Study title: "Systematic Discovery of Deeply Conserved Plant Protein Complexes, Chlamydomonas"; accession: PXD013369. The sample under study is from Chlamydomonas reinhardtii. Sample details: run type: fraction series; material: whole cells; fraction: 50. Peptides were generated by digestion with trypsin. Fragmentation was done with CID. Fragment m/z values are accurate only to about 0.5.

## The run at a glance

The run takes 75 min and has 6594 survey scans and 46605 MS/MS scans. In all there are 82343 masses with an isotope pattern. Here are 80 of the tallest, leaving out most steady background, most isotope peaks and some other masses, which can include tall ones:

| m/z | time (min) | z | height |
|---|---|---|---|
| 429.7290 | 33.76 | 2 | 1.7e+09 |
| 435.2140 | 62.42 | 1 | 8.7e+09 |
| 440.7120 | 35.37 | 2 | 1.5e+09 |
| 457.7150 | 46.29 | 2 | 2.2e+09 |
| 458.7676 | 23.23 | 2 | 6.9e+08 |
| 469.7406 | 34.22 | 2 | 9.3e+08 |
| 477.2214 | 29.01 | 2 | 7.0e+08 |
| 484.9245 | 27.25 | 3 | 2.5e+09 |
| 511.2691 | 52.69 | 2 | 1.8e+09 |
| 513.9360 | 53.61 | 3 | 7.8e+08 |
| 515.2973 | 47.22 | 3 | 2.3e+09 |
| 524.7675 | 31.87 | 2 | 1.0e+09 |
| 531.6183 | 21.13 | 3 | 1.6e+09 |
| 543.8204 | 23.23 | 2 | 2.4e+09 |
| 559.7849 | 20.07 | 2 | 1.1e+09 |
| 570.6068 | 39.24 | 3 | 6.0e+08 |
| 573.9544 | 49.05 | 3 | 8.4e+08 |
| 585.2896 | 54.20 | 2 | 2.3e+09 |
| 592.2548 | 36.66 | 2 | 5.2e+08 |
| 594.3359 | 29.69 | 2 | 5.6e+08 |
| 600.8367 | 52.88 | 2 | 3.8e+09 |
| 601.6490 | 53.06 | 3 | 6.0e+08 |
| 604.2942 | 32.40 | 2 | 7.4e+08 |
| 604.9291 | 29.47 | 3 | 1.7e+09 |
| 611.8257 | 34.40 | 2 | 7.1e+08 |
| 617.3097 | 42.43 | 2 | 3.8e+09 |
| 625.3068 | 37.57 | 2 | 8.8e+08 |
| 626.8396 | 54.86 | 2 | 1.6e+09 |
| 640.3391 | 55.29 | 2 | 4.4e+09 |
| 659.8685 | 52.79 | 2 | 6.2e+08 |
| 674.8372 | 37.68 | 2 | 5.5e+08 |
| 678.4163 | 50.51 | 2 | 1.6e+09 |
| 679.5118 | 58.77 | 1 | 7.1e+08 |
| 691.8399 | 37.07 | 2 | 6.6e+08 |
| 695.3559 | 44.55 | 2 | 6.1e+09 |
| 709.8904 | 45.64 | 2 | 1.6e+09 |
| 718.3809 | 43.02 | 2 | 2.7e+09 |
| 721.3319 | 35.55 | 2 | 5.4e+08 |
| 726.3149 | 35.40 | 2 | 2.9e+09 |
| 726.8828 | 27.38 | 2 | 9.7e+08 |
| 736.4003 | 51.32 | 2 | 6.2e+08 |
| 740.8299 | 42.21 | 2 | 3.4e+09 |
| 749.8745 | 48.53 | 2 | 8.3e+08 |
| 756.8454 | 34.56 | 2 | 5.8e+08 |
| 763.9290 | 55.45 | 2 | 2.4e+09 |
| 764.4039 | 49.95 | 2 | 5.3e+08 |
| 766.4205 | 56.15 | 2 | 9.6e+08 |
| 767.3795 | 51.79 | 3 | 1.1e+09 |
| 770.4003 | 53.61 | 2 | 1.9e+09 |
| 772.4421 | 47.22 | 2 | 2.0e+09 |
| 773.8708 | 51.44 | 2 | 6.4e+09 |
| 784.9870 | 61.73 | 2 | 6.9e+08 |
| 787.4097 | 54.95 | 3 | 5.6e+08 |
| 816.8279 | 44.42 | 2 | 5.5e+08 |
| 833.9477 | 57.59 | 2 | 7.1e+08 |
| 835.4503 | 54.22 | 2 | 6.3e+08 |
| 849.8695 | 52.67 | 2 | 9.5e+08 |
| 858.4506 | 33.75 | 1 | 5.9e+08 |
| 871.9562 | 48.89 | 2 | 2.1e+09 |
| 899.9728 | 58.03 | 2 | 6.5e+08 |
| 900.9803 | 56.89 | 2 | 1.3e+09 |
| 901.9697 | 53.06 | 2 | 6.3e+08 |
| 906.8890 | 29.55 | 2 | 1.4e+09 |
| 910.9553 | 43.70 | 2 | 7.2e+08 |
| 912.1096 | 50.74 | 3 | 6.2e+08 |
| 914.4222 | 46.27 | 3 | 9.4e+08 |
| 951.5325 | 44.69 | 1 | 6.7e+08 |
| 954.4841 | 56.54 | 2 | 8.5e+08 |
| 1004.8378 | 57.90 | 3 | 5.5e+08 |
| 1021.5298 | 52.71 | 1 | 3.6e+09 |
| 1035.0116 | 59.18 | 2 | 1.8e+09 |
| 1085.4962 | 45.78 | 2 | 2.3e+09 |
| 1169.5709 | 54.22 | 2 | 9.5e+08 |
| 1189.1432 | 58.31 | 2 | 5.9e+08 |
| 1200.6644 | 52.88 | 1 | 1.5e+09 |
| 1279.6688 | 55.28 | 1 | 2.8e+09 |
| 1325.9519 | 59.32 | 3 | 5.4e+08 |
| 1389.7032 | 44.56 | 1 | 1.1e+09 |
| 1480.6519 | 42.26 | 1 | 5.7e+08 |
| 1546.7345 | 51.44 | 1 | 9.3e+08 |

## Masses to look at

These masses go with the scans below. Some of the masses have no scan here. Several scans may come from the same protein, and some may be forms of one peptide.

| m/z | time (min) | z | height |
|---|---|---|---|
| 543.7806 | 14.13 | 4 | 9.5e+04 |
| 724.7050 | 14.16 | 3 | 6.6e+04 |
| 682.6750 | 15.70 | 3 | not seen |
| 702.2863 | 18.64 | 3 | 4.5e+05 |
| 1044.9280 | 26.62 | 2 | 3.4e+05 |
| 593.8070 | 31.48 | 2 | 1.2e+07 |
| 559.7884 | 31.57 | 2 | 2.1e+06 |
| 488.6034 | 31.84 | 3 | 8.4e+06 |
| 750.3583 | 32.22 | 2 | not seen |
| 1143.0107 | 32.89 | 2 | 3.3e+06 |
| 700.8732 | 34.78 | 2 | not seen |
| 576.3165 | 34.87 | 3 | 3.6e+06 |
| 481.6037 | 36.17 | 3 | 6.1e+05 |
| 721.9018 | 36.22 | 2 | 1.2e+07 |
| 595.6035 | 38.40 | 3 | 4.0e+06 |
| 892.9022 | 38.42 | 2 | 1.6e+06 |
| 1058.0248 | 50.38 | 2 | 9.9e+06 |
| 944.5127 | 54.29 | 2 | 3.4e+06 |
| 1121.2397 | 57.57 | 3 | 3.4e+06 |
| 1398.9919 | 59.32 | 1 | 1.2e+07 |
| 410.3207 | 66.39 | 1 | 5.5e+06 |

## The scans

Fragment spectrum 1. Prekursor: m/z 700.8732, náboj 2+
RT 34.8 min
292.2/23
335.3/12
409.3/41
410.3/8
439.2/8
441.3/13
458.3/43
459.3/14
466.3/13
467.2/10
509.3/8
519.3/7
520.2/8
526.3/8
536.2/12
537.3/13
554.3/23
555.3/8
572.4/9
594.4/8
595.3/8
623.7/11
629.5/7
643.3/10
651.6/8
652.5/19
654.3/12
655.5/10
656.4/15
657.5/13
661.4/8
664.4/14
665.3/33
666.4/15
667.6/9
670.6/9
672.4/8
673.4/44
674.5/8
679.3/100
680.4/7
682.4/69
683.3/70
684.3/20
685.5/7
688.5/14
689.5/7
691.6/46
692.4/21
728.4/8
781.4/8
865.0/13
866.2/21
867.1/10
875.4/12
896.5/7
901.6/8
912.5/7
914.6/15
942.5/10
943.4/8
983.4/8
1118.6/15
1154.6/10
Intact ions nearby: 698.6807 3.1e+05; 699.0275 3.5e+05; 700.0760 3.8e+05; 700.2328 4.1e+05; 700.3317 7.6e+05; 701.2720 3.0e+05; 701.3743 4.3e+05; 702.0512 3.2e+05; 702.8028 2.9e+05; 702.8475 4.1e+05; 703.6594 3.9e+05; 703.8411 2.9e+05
Identified fragments:
mz,ion
509.3,b5-NH3
526.3,b5
652.5,y13^2+
656.4,y7-NH3
673.4,y7
674.5,y7 iso1
691.6,precursor-H2O^2+
728.4,b7
781.4,b8-H2O
875.4,y9
912.5,b9
983.4,b10
1118.6,y11
Best candidate: PGKNESDALATIGK
Probability: 0.99
Could also be: none

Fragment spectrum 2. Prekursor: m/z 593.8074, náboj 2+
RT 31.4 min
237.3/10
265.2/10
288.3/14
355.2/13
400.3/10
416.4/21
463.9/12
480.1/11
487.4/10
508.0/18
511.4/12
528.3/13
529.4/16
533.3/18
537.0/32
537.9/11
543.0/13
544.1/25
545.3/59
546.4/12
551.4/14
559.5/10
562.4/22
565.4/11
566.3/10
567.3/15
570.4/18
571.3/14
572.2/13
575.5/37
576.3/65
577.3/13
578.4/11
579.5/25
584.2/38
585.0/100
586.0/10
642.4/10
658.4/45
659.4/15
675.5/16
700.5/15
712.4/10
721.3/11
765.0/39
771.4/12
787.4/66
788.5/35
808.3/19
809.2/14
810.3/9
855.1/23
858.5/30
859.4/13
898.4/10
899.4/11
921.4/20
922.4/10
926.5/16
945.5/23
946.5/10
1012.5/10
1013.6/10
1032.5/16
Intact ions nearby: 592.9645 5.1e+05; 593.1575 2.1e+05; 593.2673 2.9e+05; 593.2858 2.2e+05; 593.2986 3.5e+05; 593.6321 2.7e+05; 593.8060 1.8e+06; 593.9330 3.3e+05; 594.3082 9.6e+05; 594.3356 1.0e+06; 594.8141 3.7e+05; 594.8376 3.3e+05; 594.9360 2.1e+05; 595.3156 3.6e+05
Identified fragments:
mz,ion
288.3,y2
400.3,b5
416.4,y3
528.3,y4-NH3
545.3,y4
546.4,y4 iso1
565.4,y10^2+
585.0,precursor-H2O^2+
642.4,b7
658.4,y5
659.4,y5 iso1
771.4,b8
787.4,y6
788.5,y6 iso1
858.5,y7
859.4,y7 iso1
899.4,b9
945.5,y8
946.5,y8 iso1
1012.5,b10
1032.5,y9
Best candidate: GPSSAELEQLR
Probability: 0.99
Could also be: none

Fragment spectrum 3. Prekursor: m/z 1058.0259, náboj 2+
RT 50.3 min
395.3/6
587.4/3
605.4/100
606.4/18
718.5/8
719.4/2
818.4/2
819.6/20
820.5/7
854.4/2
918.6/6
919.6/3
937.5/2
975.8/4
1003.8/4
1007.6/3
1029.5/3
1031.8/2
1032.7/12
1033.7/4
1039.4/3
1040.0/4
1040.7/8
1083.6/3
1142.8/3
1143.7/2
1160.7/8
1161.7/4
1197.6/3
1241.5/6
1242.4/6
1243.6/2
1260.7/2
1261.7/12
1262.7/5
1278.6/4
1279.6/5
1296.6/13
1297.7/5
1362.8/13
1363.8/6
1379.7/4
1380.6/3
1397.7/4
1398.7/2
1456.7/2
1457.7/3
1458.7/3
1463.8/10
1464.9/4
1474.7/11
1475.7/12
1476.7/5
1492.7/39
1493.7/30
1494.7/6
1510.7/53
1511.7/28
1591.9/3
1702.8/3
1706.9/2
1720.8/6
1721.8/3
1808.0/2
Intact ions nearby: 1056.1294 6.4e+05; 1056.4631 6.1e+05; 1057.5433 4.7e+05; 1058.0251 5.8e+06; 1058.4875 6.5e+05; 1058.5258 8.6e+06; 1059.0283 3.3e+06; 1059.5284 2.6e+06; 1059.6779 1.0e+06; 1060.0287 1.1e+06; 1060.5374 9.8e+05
Identified fragments:
mz,ion
395.3,y3
587.4,y5-H2O
605.4,y5
606.4,y5 iso1
718.5,y6
719.4,y6 iso1
819.6,y7
820.5,y7 iso1
854.4,b7
918.6,y8
919.6,y8 iso1
937.5,b8-H2O
1032.7,y9
1033.7,y9 iso1
1083.6,b9
1142.8,y10-H2O
1160.7,y10
1161.7,y10 iso1
1197.6,b10
1261.7,y11
1262.7,y11 iso1
1278.6,b11-H2O
1279.6,b11-NH3
1296.6,b11
1297.7,b11 iso1
1362.8,y12
1363.8,y12 iso1
1379.7,b12-H2O
1397.7,b12
1398.7,b12 iso1
1463.8,y13
1464.9,y13 iso1
1492.7,b13-H2O
1493.7,b13-H2O iso1
1510.7,b13
1511.7,b13 iso1
1591.9,y14
1702.8,b15-H2O
1706.9,y15
1720.8,b15
1721.8,b15 iso1
1808.0,y16
Best candidate: FC(cam)TDQTTTQNVTIPITFK
Probability: 0.99
Could also be: none

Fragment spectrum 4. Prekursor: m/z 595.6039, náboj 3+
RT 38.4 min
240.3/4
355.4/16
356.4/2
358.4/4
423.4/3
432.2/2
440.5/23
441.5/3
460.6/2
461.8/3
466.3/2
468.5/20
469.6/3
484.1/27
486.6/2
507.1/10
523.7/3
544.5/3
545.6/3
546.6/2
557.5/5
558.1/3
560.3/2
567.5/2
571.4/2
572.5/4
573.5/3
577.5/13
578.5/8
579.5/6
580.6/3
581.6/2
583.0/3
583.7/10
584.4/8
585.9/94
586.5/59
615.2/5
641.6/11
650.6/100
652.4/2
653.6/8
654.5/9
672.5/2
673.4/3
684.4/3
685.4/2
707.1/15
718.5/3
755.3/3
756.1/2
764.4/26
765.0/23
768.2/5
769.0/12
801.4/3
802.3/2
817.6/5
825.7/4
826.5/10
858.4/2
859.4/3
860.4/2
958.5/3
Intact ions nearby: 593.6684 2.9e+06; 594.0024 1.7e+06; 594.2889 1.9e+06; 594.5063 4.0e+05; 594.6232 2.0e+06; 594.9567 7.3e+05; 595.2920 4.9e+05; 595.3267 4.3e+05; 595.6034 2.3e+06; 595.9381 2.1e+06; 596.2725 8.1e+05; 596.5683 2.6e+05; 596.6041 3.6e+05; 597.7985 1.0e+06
Identified fragments:
mz,ion
484.1,y9^2+
557.5,y10^2+
585.9,y11^2+
615.2,b5
641.6,y12-H2O^2+
650.6,y12^2+
707.1,y13^2+
764.4,y14^2+
801.4,b7-H2O
Best candidate: EQDLEGFGDEEGKFGK
Probability: 0.90
Could also be: none

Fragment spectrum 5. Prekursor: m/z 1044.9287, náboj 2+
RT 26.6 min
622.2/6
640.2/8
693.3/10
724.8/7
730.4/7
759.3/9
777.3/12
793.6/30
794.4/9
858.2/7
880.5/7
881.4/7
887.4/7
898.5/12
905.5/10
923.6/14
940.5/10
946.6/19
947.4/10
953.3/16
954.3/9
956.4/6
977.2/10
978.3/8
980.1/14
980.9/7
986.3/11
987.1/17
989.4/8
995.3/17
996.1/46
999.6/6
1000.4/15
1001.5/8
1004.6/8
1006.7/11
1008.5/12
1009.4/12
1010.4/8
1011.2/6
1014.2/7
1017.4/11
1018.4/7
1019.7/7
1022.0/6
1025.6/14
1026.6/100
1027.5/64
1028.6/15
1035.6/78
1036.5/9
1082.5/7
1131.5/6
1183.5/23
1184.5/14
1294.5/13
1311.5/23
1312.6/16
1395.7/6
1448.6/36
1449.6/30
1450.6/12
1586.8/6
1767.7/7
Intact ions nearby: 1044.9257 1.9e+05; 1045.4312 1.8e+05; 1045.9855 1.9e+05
Identified fragments:
mz,ion
622.2,b5-H2O
640.2,b5
693.3,y5
724.8,y11^2+
759.3,b6-H2O
777.3,b6
793.6,y12^2+
887.4,b7-H2O
905.5,b7
923.6,y14^2+
953.3,y7
954.3,y7 iso1
980.1,y15^2+
989.4,b8-NH3
1035.6,precursor-H2O^2+
1082.5,y8
1183.5,y9
1184.5,y9 iso1
1294.5,y10-NH3
1311.5,y10
1312.6,y10 iso1
1395.7,b11
1448.6,y11
1449.6,y11 iso1
1767.7,b14-NH3
Best candidate: ELMEHHQTEMEEMEER as its M+1 isotope
Probability: 0.99
Could also be: none

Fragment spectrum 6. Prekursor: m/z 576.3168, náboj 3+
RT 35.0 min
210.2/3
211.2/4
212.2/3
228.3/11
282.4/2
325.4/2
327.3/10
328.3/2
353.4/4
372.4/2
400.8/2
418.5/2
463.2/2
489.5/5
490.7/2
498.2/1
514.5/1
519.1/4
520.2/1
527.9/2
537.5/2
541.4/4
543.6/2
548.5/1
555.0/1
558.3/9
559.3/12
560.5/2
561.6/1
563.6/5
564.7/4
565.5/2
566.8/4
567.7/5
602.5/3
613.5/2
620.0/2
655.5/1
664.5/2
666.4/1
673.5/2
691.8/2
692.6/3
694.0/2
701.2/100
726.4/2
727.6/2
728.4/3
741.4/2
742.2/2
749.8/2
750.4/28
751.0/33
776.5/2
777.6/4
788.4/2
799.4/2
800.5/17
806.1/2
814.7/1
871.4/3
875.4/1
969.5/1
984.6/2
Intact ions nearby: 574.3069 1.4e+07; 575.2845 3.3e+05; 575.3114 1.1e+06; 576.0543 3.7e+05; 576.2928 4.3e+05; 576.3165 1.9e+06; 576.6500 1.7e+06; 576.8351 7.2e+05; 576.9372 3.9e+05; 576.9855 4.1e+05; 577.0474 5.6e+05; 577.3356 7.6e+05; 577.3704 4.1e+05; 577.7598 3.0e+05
Identified fragments:
mz,ion
211.2,b2-NH3
228.3,b2
327.3,b3
489.5,y5
563.6,b11^2+
602.5,y6
673.5,y7
701.2,y14^2+
750.4,y15^2+
Best candidate: VQVPGKNESDALATIGK
Probability: 0.99
Could also be: none

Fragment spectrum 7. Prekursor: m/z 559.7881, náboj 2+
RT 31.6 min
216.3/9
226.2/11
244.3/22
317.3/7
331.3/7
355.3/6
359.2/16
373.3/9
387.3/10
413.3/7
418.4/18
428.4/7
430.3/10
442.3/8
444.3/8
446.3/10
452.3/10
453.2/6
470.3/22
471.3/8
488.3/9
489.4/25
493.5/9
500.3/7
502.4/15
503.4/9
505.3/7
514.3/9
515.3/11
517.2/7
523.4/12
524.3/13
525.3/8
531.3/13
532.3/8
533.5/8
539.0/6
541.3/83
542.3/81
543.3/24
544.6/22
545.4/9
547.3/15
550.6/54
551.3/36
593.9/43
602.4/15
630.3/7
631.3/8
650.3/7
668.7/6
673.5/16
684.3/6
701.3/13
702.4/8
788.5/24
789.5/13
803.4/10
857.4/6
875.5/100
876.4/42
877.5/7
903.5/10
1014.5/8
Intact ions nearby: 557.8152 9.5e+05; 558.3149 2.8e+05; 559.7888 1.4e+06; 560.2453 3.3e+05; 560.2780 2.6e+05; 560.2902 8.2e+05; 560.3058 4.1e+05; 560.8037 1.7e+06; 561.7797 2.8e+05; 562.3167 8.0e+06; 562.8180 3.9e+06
Compared with scan 1, this peptide measures about 282.17 Da lighter. The peaks in common include that scan's y7 and y9. Moved by the same mass: scan 1's b5 to 244.3 (b2 here), b7 to 446.3 (b4 here), b9 to 630.3 (b6 here), b10 to 701.3 (b7 here).
Identified fragments:
mz,ion
216.3,a2
244.3,b2
317.3,y3
331.3,b3
418.4,y4
446.3,b4
489.4,y5
500.3,b5-NH3
517.2,b5
550.6,precursor-H2O^2+
602.4,y6
630.3,b6
673.5,y7
684.3,b7-NH3
701.3,b7
788.5,y8
789.5,y8 iso1
857.4,y9-H2O
875.5,y9
876.4,y9 iso1
Best candidate: NESDALATIGK
Probability: 0.99
Could also be: none

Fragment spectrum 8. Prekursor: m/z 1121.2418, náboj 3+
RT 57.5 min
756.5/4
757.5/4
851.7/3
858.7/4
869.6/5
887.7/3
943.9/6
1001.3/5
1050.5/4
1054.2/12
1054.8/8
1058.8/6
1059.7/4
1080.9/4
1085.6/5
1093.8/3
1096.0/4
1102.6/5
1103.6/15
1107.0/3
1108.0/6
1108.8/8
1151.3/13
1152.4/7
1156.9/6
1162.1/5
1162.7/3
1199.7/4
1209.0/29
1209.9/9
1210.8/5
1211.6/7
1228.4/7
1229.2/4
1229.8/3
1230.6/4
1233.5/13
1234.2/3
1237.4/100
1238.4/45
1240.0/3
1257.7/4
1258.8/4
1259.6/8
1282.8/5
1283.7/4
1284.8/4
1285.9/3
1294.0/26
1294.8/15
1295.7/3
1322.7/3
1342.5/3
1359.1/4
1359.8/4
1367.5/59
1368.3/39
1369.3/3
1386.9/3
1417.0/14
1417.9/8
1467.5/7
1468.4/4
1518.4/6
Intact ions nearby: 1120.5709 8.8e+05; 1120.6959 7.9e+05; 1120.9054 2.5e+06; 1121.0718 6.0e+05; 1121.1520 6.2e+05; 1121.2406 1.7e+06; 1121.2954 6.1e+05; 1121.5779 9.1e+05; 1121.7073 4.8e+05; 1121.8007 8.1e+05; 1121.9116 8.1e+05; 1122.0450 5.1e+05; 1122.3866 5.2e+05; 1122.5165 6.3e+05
Identified fragments:
mz,ion
887.7,b8
1151.3,y23^2+
1209.0,y24^2+
1237.4,y25^2+
1294.0,y26^2+
1359.8,b13
1367.5,y27^2+
1417.0,y28^2+
Best candidate: LVITTVFLGDANDDGLTEVSGLTGLTSDHGSVR as its M+2 isotope
Probability: 0.55
Could also be: LVITTVFLGDAN(deam)DDGLTEVSGLTGLTSDHGSVR as its M+1 isotope, 0.35
A deamidated peptide is hard to tell from a heavier isotope of the unmodified one.

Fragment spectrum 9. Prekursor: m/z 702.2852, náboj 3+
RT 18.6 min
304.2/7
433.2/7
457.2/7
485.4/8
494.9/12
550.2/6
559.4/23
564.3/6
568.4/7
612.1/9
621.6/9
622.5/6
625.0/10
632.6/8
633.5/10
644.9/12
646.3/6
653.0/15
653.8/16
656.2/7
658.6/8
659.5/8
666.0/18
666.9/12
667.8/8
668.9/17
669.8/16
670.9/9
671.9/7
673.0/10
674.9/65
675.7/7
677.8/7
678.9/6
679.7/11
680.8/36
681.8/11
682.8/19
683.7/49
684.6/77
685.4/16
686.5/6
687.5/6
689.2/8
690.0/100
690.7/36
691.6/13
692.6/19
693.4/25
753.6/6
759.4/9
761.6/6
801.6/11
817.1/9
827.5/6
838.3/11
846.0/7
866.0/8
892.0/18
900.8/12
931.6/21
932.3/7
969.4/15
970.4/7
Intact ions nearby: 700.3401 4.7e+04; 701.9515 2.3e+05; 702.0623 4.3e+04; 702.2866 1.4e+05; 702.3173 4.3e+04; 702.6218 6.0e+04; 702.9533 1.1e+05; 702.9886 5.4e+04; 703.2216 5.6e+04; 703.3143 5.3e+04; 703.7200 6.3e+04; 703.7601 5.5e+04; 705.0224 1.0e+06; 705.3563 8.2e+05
Identified fragments:
mz,ion
304.2,y2
433.2,y3
494.9,b8-H2O^2+
559.4,b9-H2O^2+
564.3,y4
568.4,b9^2+
621.6,y14^3+
693.4,y5
759.4,b6-H2O
801.6,y12^2+
866.0,y13^2+
892.0,b14-H2O^2+
900.8,b14^2+
931.6,y14^2+
969.4,y7
970.4,y7 iso1
Best candidate: ELMEHHQTEM(ox)EEMEER as its M+1 isotope
Probability: 0.80
Could also be: ELMEHHQTEMEEM(ox)EER as its M+1 isotope, 0.20
Too few site-determining ions to place the modification firmly.

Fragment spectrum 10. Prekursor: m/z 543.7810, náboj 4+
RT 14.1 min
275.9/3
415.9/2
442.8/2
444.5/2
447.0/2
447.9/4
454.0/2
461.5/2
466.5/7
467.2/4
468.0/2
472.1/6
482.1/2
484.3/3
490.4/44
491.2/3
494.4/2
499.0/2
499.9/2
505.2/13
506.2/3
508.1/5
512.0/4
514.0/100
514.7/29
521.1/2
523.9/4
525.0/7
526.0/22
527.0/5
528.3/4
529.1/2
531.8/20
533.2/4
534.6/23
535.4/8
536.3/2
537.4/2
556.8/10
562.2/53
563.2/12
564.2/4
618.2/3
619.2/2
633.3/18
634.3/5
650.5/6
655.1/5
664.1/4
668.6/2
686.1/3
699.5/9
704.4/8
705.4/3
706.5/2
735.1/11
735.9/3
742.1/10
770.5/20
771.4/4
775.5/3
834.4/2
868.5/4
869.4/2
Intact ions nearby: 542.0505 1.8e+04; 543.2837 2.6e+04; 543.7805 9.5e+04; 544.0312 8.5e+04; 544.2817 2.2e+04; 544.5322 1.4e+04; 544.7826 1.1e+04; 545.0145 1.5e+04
Identified fragments:
mz,ion
490.4,b17^3+
505.2,y5
506.2,y5 iso1
514.0,b18^3+
534.6,b12^2+
556.8,b20^3+
562.2,y6
563.2,y6 iso1
633.3,y7
634.3,y7 iso1
699.5,b16^2+
704.4,y8
705.4,y8 iso1
735.1,b17^2+
770.5,b18^2+
Best candidate: KAPSSRPGAGASTSAAAAAGPSSSK
Probability: 0.90
Could also be: none

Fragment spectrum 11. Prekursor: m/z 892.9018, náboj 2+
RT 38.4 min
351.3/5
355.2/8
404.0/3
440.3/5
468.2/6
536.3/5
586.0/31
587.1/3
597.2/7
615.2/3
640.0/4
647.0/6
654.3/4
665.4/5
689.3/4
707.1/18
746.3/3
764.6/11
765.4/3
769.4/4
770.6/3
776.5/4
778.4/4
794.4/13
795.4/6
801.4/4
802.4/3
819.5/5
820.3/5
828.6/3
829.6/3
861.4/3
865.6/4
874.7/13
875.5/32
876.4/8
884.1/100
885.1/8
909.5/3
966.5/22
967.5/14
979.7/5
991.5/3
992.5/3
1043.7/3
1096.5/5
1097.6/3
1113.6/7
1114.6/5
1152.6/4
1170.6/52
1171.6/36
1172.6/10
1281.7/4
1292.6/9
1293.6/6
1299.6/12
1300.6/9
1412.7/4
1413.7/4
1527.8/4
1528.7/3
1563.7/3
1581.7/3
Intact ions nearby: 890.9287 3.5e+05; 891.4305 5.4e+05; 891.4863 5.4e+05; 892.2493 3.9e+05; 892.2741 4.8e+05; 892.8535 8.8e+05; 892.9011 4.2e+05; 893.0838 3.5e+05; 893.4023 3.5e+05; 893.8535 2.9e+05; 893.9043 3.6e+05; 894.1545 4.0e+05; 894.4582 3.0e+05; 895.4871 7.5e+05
The same neutral mass as scan 4, at another charge and at about the same time. Recurring here: scan 4's b5, y11^2+, y13^2+ and y14^2+.
Identified fragments:
mz,ion
351.3,y3
355.2,b3-H2O
468.2,b4-H2O
536.3,y5
586.0,y11^2+
597.2,b5-H2O
615.2,b5
654.3,b6-H2O
665.4,y6
707.1,y13^2+
764.6,y14^2+
776.5,y7-H2O
794.4,y7
795.4,y7 iso1
801.4,b7-H2O
819.5,b7
828.6,y15^2+
876.4,b8
884.1,precursor-H2O^2+
909.5,y8
966.5,y9
967.5,y9 iso1
991.5,b9
1096.5,y10-NH3
1097.6,y10-NH3 iso1
1113.6,y10
1114.6,y10 iso1
1152.6,y11-H2O
1170.6,y11
1171.6,y11 iso1
1281.7,y12-H2O
1299.6,y12
1300.6,y12 iso1
1412.7,y13
1413.7,y13 iso1
1527.8,y14
1528.7,y14 iso1
1563.7,b14-H2O
1581.7,b14
Best candidate: EQDLEGFGDEEGKFGK
Probability: 0.99
Could also be: none

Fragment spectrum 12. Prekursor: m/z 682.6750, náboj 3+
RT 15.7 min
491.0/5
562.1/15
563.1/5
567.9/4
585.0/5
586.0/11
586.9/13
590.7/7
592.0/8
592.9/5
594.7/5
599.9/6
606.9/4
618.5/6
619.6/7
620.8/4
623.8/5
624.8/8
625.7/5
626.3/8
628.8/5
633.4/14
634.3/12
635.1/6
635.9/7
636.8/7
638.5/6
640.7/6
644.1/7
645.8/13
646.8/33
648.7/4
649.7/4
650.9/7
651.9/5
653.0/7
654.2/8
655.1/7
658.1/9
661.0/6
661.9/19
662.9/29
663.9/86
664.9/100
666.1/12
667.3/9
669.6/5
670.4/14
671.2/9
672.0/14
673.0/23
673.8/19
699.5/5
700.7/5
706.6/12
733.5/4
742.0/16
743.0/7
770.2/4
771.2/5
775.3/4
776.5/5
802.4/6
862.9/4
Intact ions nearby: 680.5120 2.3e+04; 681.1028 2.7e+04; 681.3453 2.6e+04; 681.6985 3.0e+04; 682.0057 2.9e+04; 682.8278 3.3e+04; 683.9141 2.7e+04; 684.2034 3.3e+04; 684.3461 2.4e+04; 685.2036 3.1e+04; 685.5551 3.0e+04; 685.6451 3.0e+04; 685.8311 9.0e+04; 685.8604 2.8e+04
Identified fragments:
mz,ion
562.1,y6
563.1,y6 iso1
633.4,y7
706.6,b17^2+
742.0,b18^2+
Best candidate: APSSRPGAGASTSAAAAAGPSSSK as its M+2 isotope
Probability: 0.40
Could also be: none

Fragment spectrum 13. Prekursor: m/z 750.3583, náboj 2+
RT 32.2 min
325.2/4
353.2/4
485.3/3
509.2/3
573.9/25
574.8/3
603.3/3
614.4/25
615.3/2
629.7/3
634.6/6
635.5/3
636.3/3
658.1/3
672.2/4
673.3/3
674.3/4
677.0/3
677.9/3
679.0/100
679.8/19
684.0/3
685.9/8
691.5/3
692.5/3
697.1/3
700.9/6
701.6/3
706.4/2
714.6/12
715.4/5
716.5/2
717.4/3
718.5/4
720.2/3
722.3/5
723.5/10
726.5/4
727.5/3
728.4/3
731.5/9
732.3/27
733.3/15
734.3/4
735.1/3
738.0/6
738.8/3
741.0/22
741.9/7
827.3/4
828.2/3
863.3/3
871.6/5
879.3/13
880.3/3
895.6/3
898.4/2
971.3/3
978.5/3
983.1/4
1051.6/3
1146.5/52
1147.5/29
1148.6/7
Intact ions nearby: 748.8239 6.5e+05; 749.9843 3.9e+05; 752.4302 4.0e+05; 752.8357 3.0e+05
Identified fragments:
mz,ion
325.2,a4
353.2,b4
573.9,y10^2+
679.0,y12^2+
714.6,y13^2+
741.0,precursor-H2O^2+
978.5,y8
1146.5,y10
1147.5,y10 iso1
Best candidate: AAPLPADEDEDSLR as its M+1 isotope
Probability: 0.99
Could also be: none

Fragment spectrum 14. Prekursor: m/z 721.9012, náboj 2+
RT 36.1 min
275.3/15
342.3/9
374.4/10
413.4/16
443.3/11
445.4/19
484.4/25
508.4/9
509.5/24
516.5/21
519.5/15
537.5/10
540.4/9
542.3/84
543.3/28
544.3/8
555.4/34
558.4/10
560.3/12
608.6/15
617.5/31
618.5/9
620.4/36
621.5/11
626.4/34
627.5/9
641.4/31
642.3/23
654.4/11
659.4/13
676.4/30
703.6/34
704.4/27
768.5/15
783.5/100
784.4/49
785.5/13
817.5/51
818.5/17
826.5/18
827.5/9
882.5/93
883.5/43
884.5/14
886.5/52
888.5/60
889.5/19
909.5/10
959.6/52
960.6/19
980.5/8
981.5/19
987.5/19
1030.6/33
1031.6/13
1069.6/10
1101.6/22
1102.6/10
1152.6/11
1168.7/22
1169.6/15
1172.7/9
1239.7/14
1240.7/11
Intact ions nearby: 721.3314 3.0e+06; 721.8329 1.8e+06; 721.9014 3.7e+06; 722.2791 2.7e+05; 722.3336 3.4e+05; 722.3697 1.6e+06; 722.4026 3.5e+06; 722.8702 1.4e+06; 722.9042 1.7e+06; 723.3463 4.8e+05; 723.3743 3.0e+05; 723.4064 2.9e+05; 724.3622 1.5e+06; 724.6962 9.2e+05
Identified fragments:
mz,ion
275.3,y3
342.3,b5
374.4,y4
413.4,b6
445.4,y5
484.4,b7
516.5,y6
537.5,b8-H2O
555.4,b8
617.5,y7
618.5,y7 iso1
626.4,b9
627.5,b9 iso1
817.5,y9
818.5,y9 iso1
826.5,b11
827.5,b11 iso1
888.5,y10
889.5,y10 iso1
909.5,b12-H2O
959.6,y11
960.6,y11 iso1
980.5,b13-H2O
1030.6,y12
1031.6,y12 iso1
1069.6,b14
1101.6,y13
1102.6,y13 iso1
1168.7,b15
1169.6,b15 iso1
1172.7,y14
1239.7,b16
1240.7,b16 iso1
Best candidate: AAGAAAAAAVTTAAVAGK
Probability: 0.99
Could also be: none

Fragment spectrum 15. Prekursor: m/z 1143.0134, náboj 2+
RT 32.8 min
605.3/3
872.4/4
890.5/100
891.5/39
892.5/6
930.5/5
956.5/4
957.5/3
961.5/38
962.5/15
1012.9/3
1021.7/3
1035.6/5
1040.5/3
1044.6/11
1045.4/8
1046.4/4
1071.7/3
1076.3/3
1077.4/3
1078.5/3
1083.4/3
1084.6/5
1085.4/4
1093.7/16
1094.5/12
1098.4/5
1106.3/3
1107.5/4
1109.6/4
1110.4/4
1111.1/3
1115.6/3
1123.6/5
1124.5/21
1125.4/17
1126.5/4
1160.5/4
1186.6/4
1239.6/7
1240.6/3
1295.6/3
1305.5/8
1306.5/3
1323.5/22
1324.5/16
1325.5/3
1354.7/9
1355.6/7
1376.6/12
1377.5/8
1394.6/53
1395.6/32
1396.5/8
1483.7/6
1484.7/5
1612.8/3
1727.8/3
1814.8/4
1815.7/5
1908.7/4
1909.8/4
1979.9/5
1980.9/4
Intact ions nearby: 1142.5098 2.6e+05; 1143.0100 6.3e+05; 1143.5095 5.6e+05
Identified fragments:
mz,ion
605.3,y7
872.4,y10-H2O
890.5,y10
891.5,y10 iso1
930.5,b9
961.5,y11
962.5,y11 iso1
1045.4,b10
1046.4,b10 iso1
1071.7,y21^2+
1124.5,y12
1125.4,y12 iso1
1160.5,b11
1239.6,y13
1240.6,y13 iso1
1295.6,a12
1305.5,b12-H2O
1323.5,b12
1324.5,b12 iso1
1354.7,y14
1355.6,y14 iso1
1376.6,b13-H2O
1377.5,b13-H2O iso1
1394.6,b13
1395.6,b13 iso1
1483.7,y15
1484.7,y15 iso1
1612.8,y16
1727.8,y17
1814.8,y18
1815.7,y18 iso1
1908.7,b19
1909.8,b19 iso1
1979.9,b20
1980.9,b20 iso1
Best candidate: AAVVESDEEDDYAPSTSAAAASK as its M+1 isotope
Probability: 0.99
Could also be: none

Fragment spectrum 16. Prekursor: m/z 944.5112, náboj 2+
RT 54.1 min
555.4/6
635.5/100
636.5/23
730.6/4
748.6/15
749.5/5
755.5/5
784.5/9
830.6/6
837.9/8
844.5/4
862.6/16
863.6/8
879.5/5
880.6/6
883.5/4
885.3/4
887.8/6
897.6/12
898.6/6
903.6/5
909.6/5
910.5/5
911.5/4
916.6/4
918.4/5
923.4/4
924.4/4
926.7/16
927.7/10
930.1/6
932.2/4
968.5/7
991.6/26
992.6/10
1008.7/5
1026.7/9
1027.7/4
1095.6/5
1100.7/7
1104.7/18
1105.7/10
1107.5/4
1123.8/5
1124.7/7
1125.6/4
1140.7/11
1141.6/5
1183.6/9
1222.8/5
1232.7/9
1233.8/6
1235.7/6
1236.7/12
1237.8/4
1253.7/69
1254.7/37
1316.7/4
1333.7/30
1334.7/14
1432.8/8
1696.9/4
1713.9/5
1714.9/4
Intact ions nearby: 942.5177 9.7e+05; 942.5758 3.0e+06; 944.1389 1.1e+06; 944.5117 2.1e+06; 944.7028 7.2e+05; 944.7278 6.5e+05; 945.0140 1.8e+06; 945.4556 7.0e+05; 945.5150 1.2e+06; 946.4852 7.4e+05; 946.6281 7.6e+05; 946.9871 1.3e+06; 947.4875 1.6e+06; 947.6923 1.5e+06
Identified fragments:
mz,ion
555.4,b5
635.5,y5
636.5,y5 iso1
748.6,y6
749.5,y6 iso1
784.5,b7
830.6,y14^2+
844.5,y7-H2O
862.6,y7
863.6,y7 iso1
879.5,b8-H2O
880.6,b8-NH3
897.6,b8
898.6,b8 iso1
991.6,y8
992.6,y8 iso1
1008.7,b9-H2O
1026.7,b9
1027.7,b9 iso1
1104.7,y9
1105.7,y9 iso1
1123.8,b10-NH3
1140.7,b10
1141.6,b10 iso1
1232.7,y10
1233.8,y10 iso1
1235.7,b11-H2O
1236.7,b11-NH3
1237.8,b11-NH3 iso1
1253.7,b11
1254.7,b11 iso1
1316.7,y11-NH3
1333.7,y11
1334.7,y11 iso1
1432.8,y12
1696.9,b15-NH3
1713.9,b15
1714.9,b15 iso1
Best candidate: IDVQVTQLENLPYSIR
Probability: 0.99
Could also be: none

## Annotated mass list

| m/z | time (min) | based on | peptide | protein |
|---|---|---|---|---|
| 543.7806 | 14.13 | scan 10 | KAPSSRPGAGASTSAAAAAGPSSSK | C2 NT-type domain-containing protein (A0A2K3DEA8) |
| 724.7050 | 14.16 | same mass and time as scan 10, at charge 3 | KAPSSRPGAGASTSAAAAAGPSSSK | C2 NT-type domain-containing protein (A0A2K3DEA8) |
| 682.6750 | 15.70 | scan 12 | APSSRPGAGASTSAAAAAGPSSSK as its M+2 isotope (only a guess) | C2 NT-type domain-containing protein (A0A2K3DEA8), if the peptide is right |
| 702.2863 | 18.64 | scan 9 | ELMEHHQTEM(ox)EEMEER as its M+1 isotope (site uncertain) | C2 NT-type domain-containing protein (A0A2K3DEA8) |
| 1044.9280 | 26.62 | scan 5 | ELMEHHQTEMEEMEER as its M+1 isotope | C2 NT-type domain-containing protein (A0A2K3DEA8) |
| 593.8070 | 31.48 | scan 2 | GPSSAELEQLR | C2 NT-type domain-containing protein (A0A2K3DEA8) |
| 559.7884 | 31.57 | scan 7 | NESDALATIGK | C2 NT-type domain-containing protein (A0A2K3DEA8) |
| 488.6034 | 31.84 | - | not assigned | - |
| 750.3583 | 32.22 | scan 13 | AAPLPADEDEDSLR as its M+1 isotope | C2 NT-type domain-containing protein (A0A2K3DEA8) |
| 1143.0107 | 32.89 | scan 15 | AAVVESDEEDDYAPSTSAAAASK as its M+1 isotope | C2 NT-type domain-containing protein (A0A2K3DEA8) |
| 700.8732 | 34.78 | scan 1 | PGKNESDALATIGK | C2 NT-type domain-containing protein (A0A2K3DEA8) |
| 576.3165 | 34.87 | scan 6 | VQVPGKNESDALATIGK | C2 NT-type domain-containing protein (A0A2K3DEA8) |
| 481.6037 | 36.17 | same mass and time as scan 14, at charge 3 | AAGAAAAAAVTTAAVAGK | C2 NT-type domain-containing protein (A0A2K3DEA8) |
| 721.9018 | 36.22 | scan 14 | AAGAAAAAAVTTAAVAGK | C2 NT-type domain-containing protein (A0A2K3DEA8) |
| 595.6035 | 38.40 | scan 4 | EQDLEGFGDEEGKFGK | C2 NT-type domain-containing protein (A0A2K3DEA8) |
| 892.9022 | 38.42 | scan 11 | EQDLEGFGDEEGKFGK | C2 NT-type domain-containing protein (A0A2K3DEA8) |
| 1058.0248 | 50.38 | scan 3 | FC(cam)TDQTTTQNVTIPITFK | C2 NT-type domain-containing protein (A0A2K3DEA8) |
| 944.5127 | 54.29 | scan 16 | IDVQVTQLENLPYSIR | C2 NT-type domain-containing protein (A0A2K3DEA8) |
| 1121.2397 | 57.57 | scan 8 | LVITTVFLGDANDDGLTEVSGLTGLTSDHGSVR as its M+2 isotope (uncertain) | C2 NT-type domain-containing protein (A0A2K3DEA8) |
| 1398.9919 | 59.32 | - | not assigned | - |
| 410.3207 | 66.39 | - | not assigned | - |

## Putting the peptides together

- Scans 1, 2, 3, 4, 5, 6, 7, 8, 9, 10, 11, 13, 14, 15 and 16: 13 peptides of C2 NT-type domain-containing protein (CHLRE_09g392655v5, A0A2K3DEA8). These scans cover residues 19-34, 88-104, 112-129, 140-188, 318-342, 380-393, 479-496, 501-523, 533-543 and 606-621 of its 2172 residues. Scan 12 may belong here too.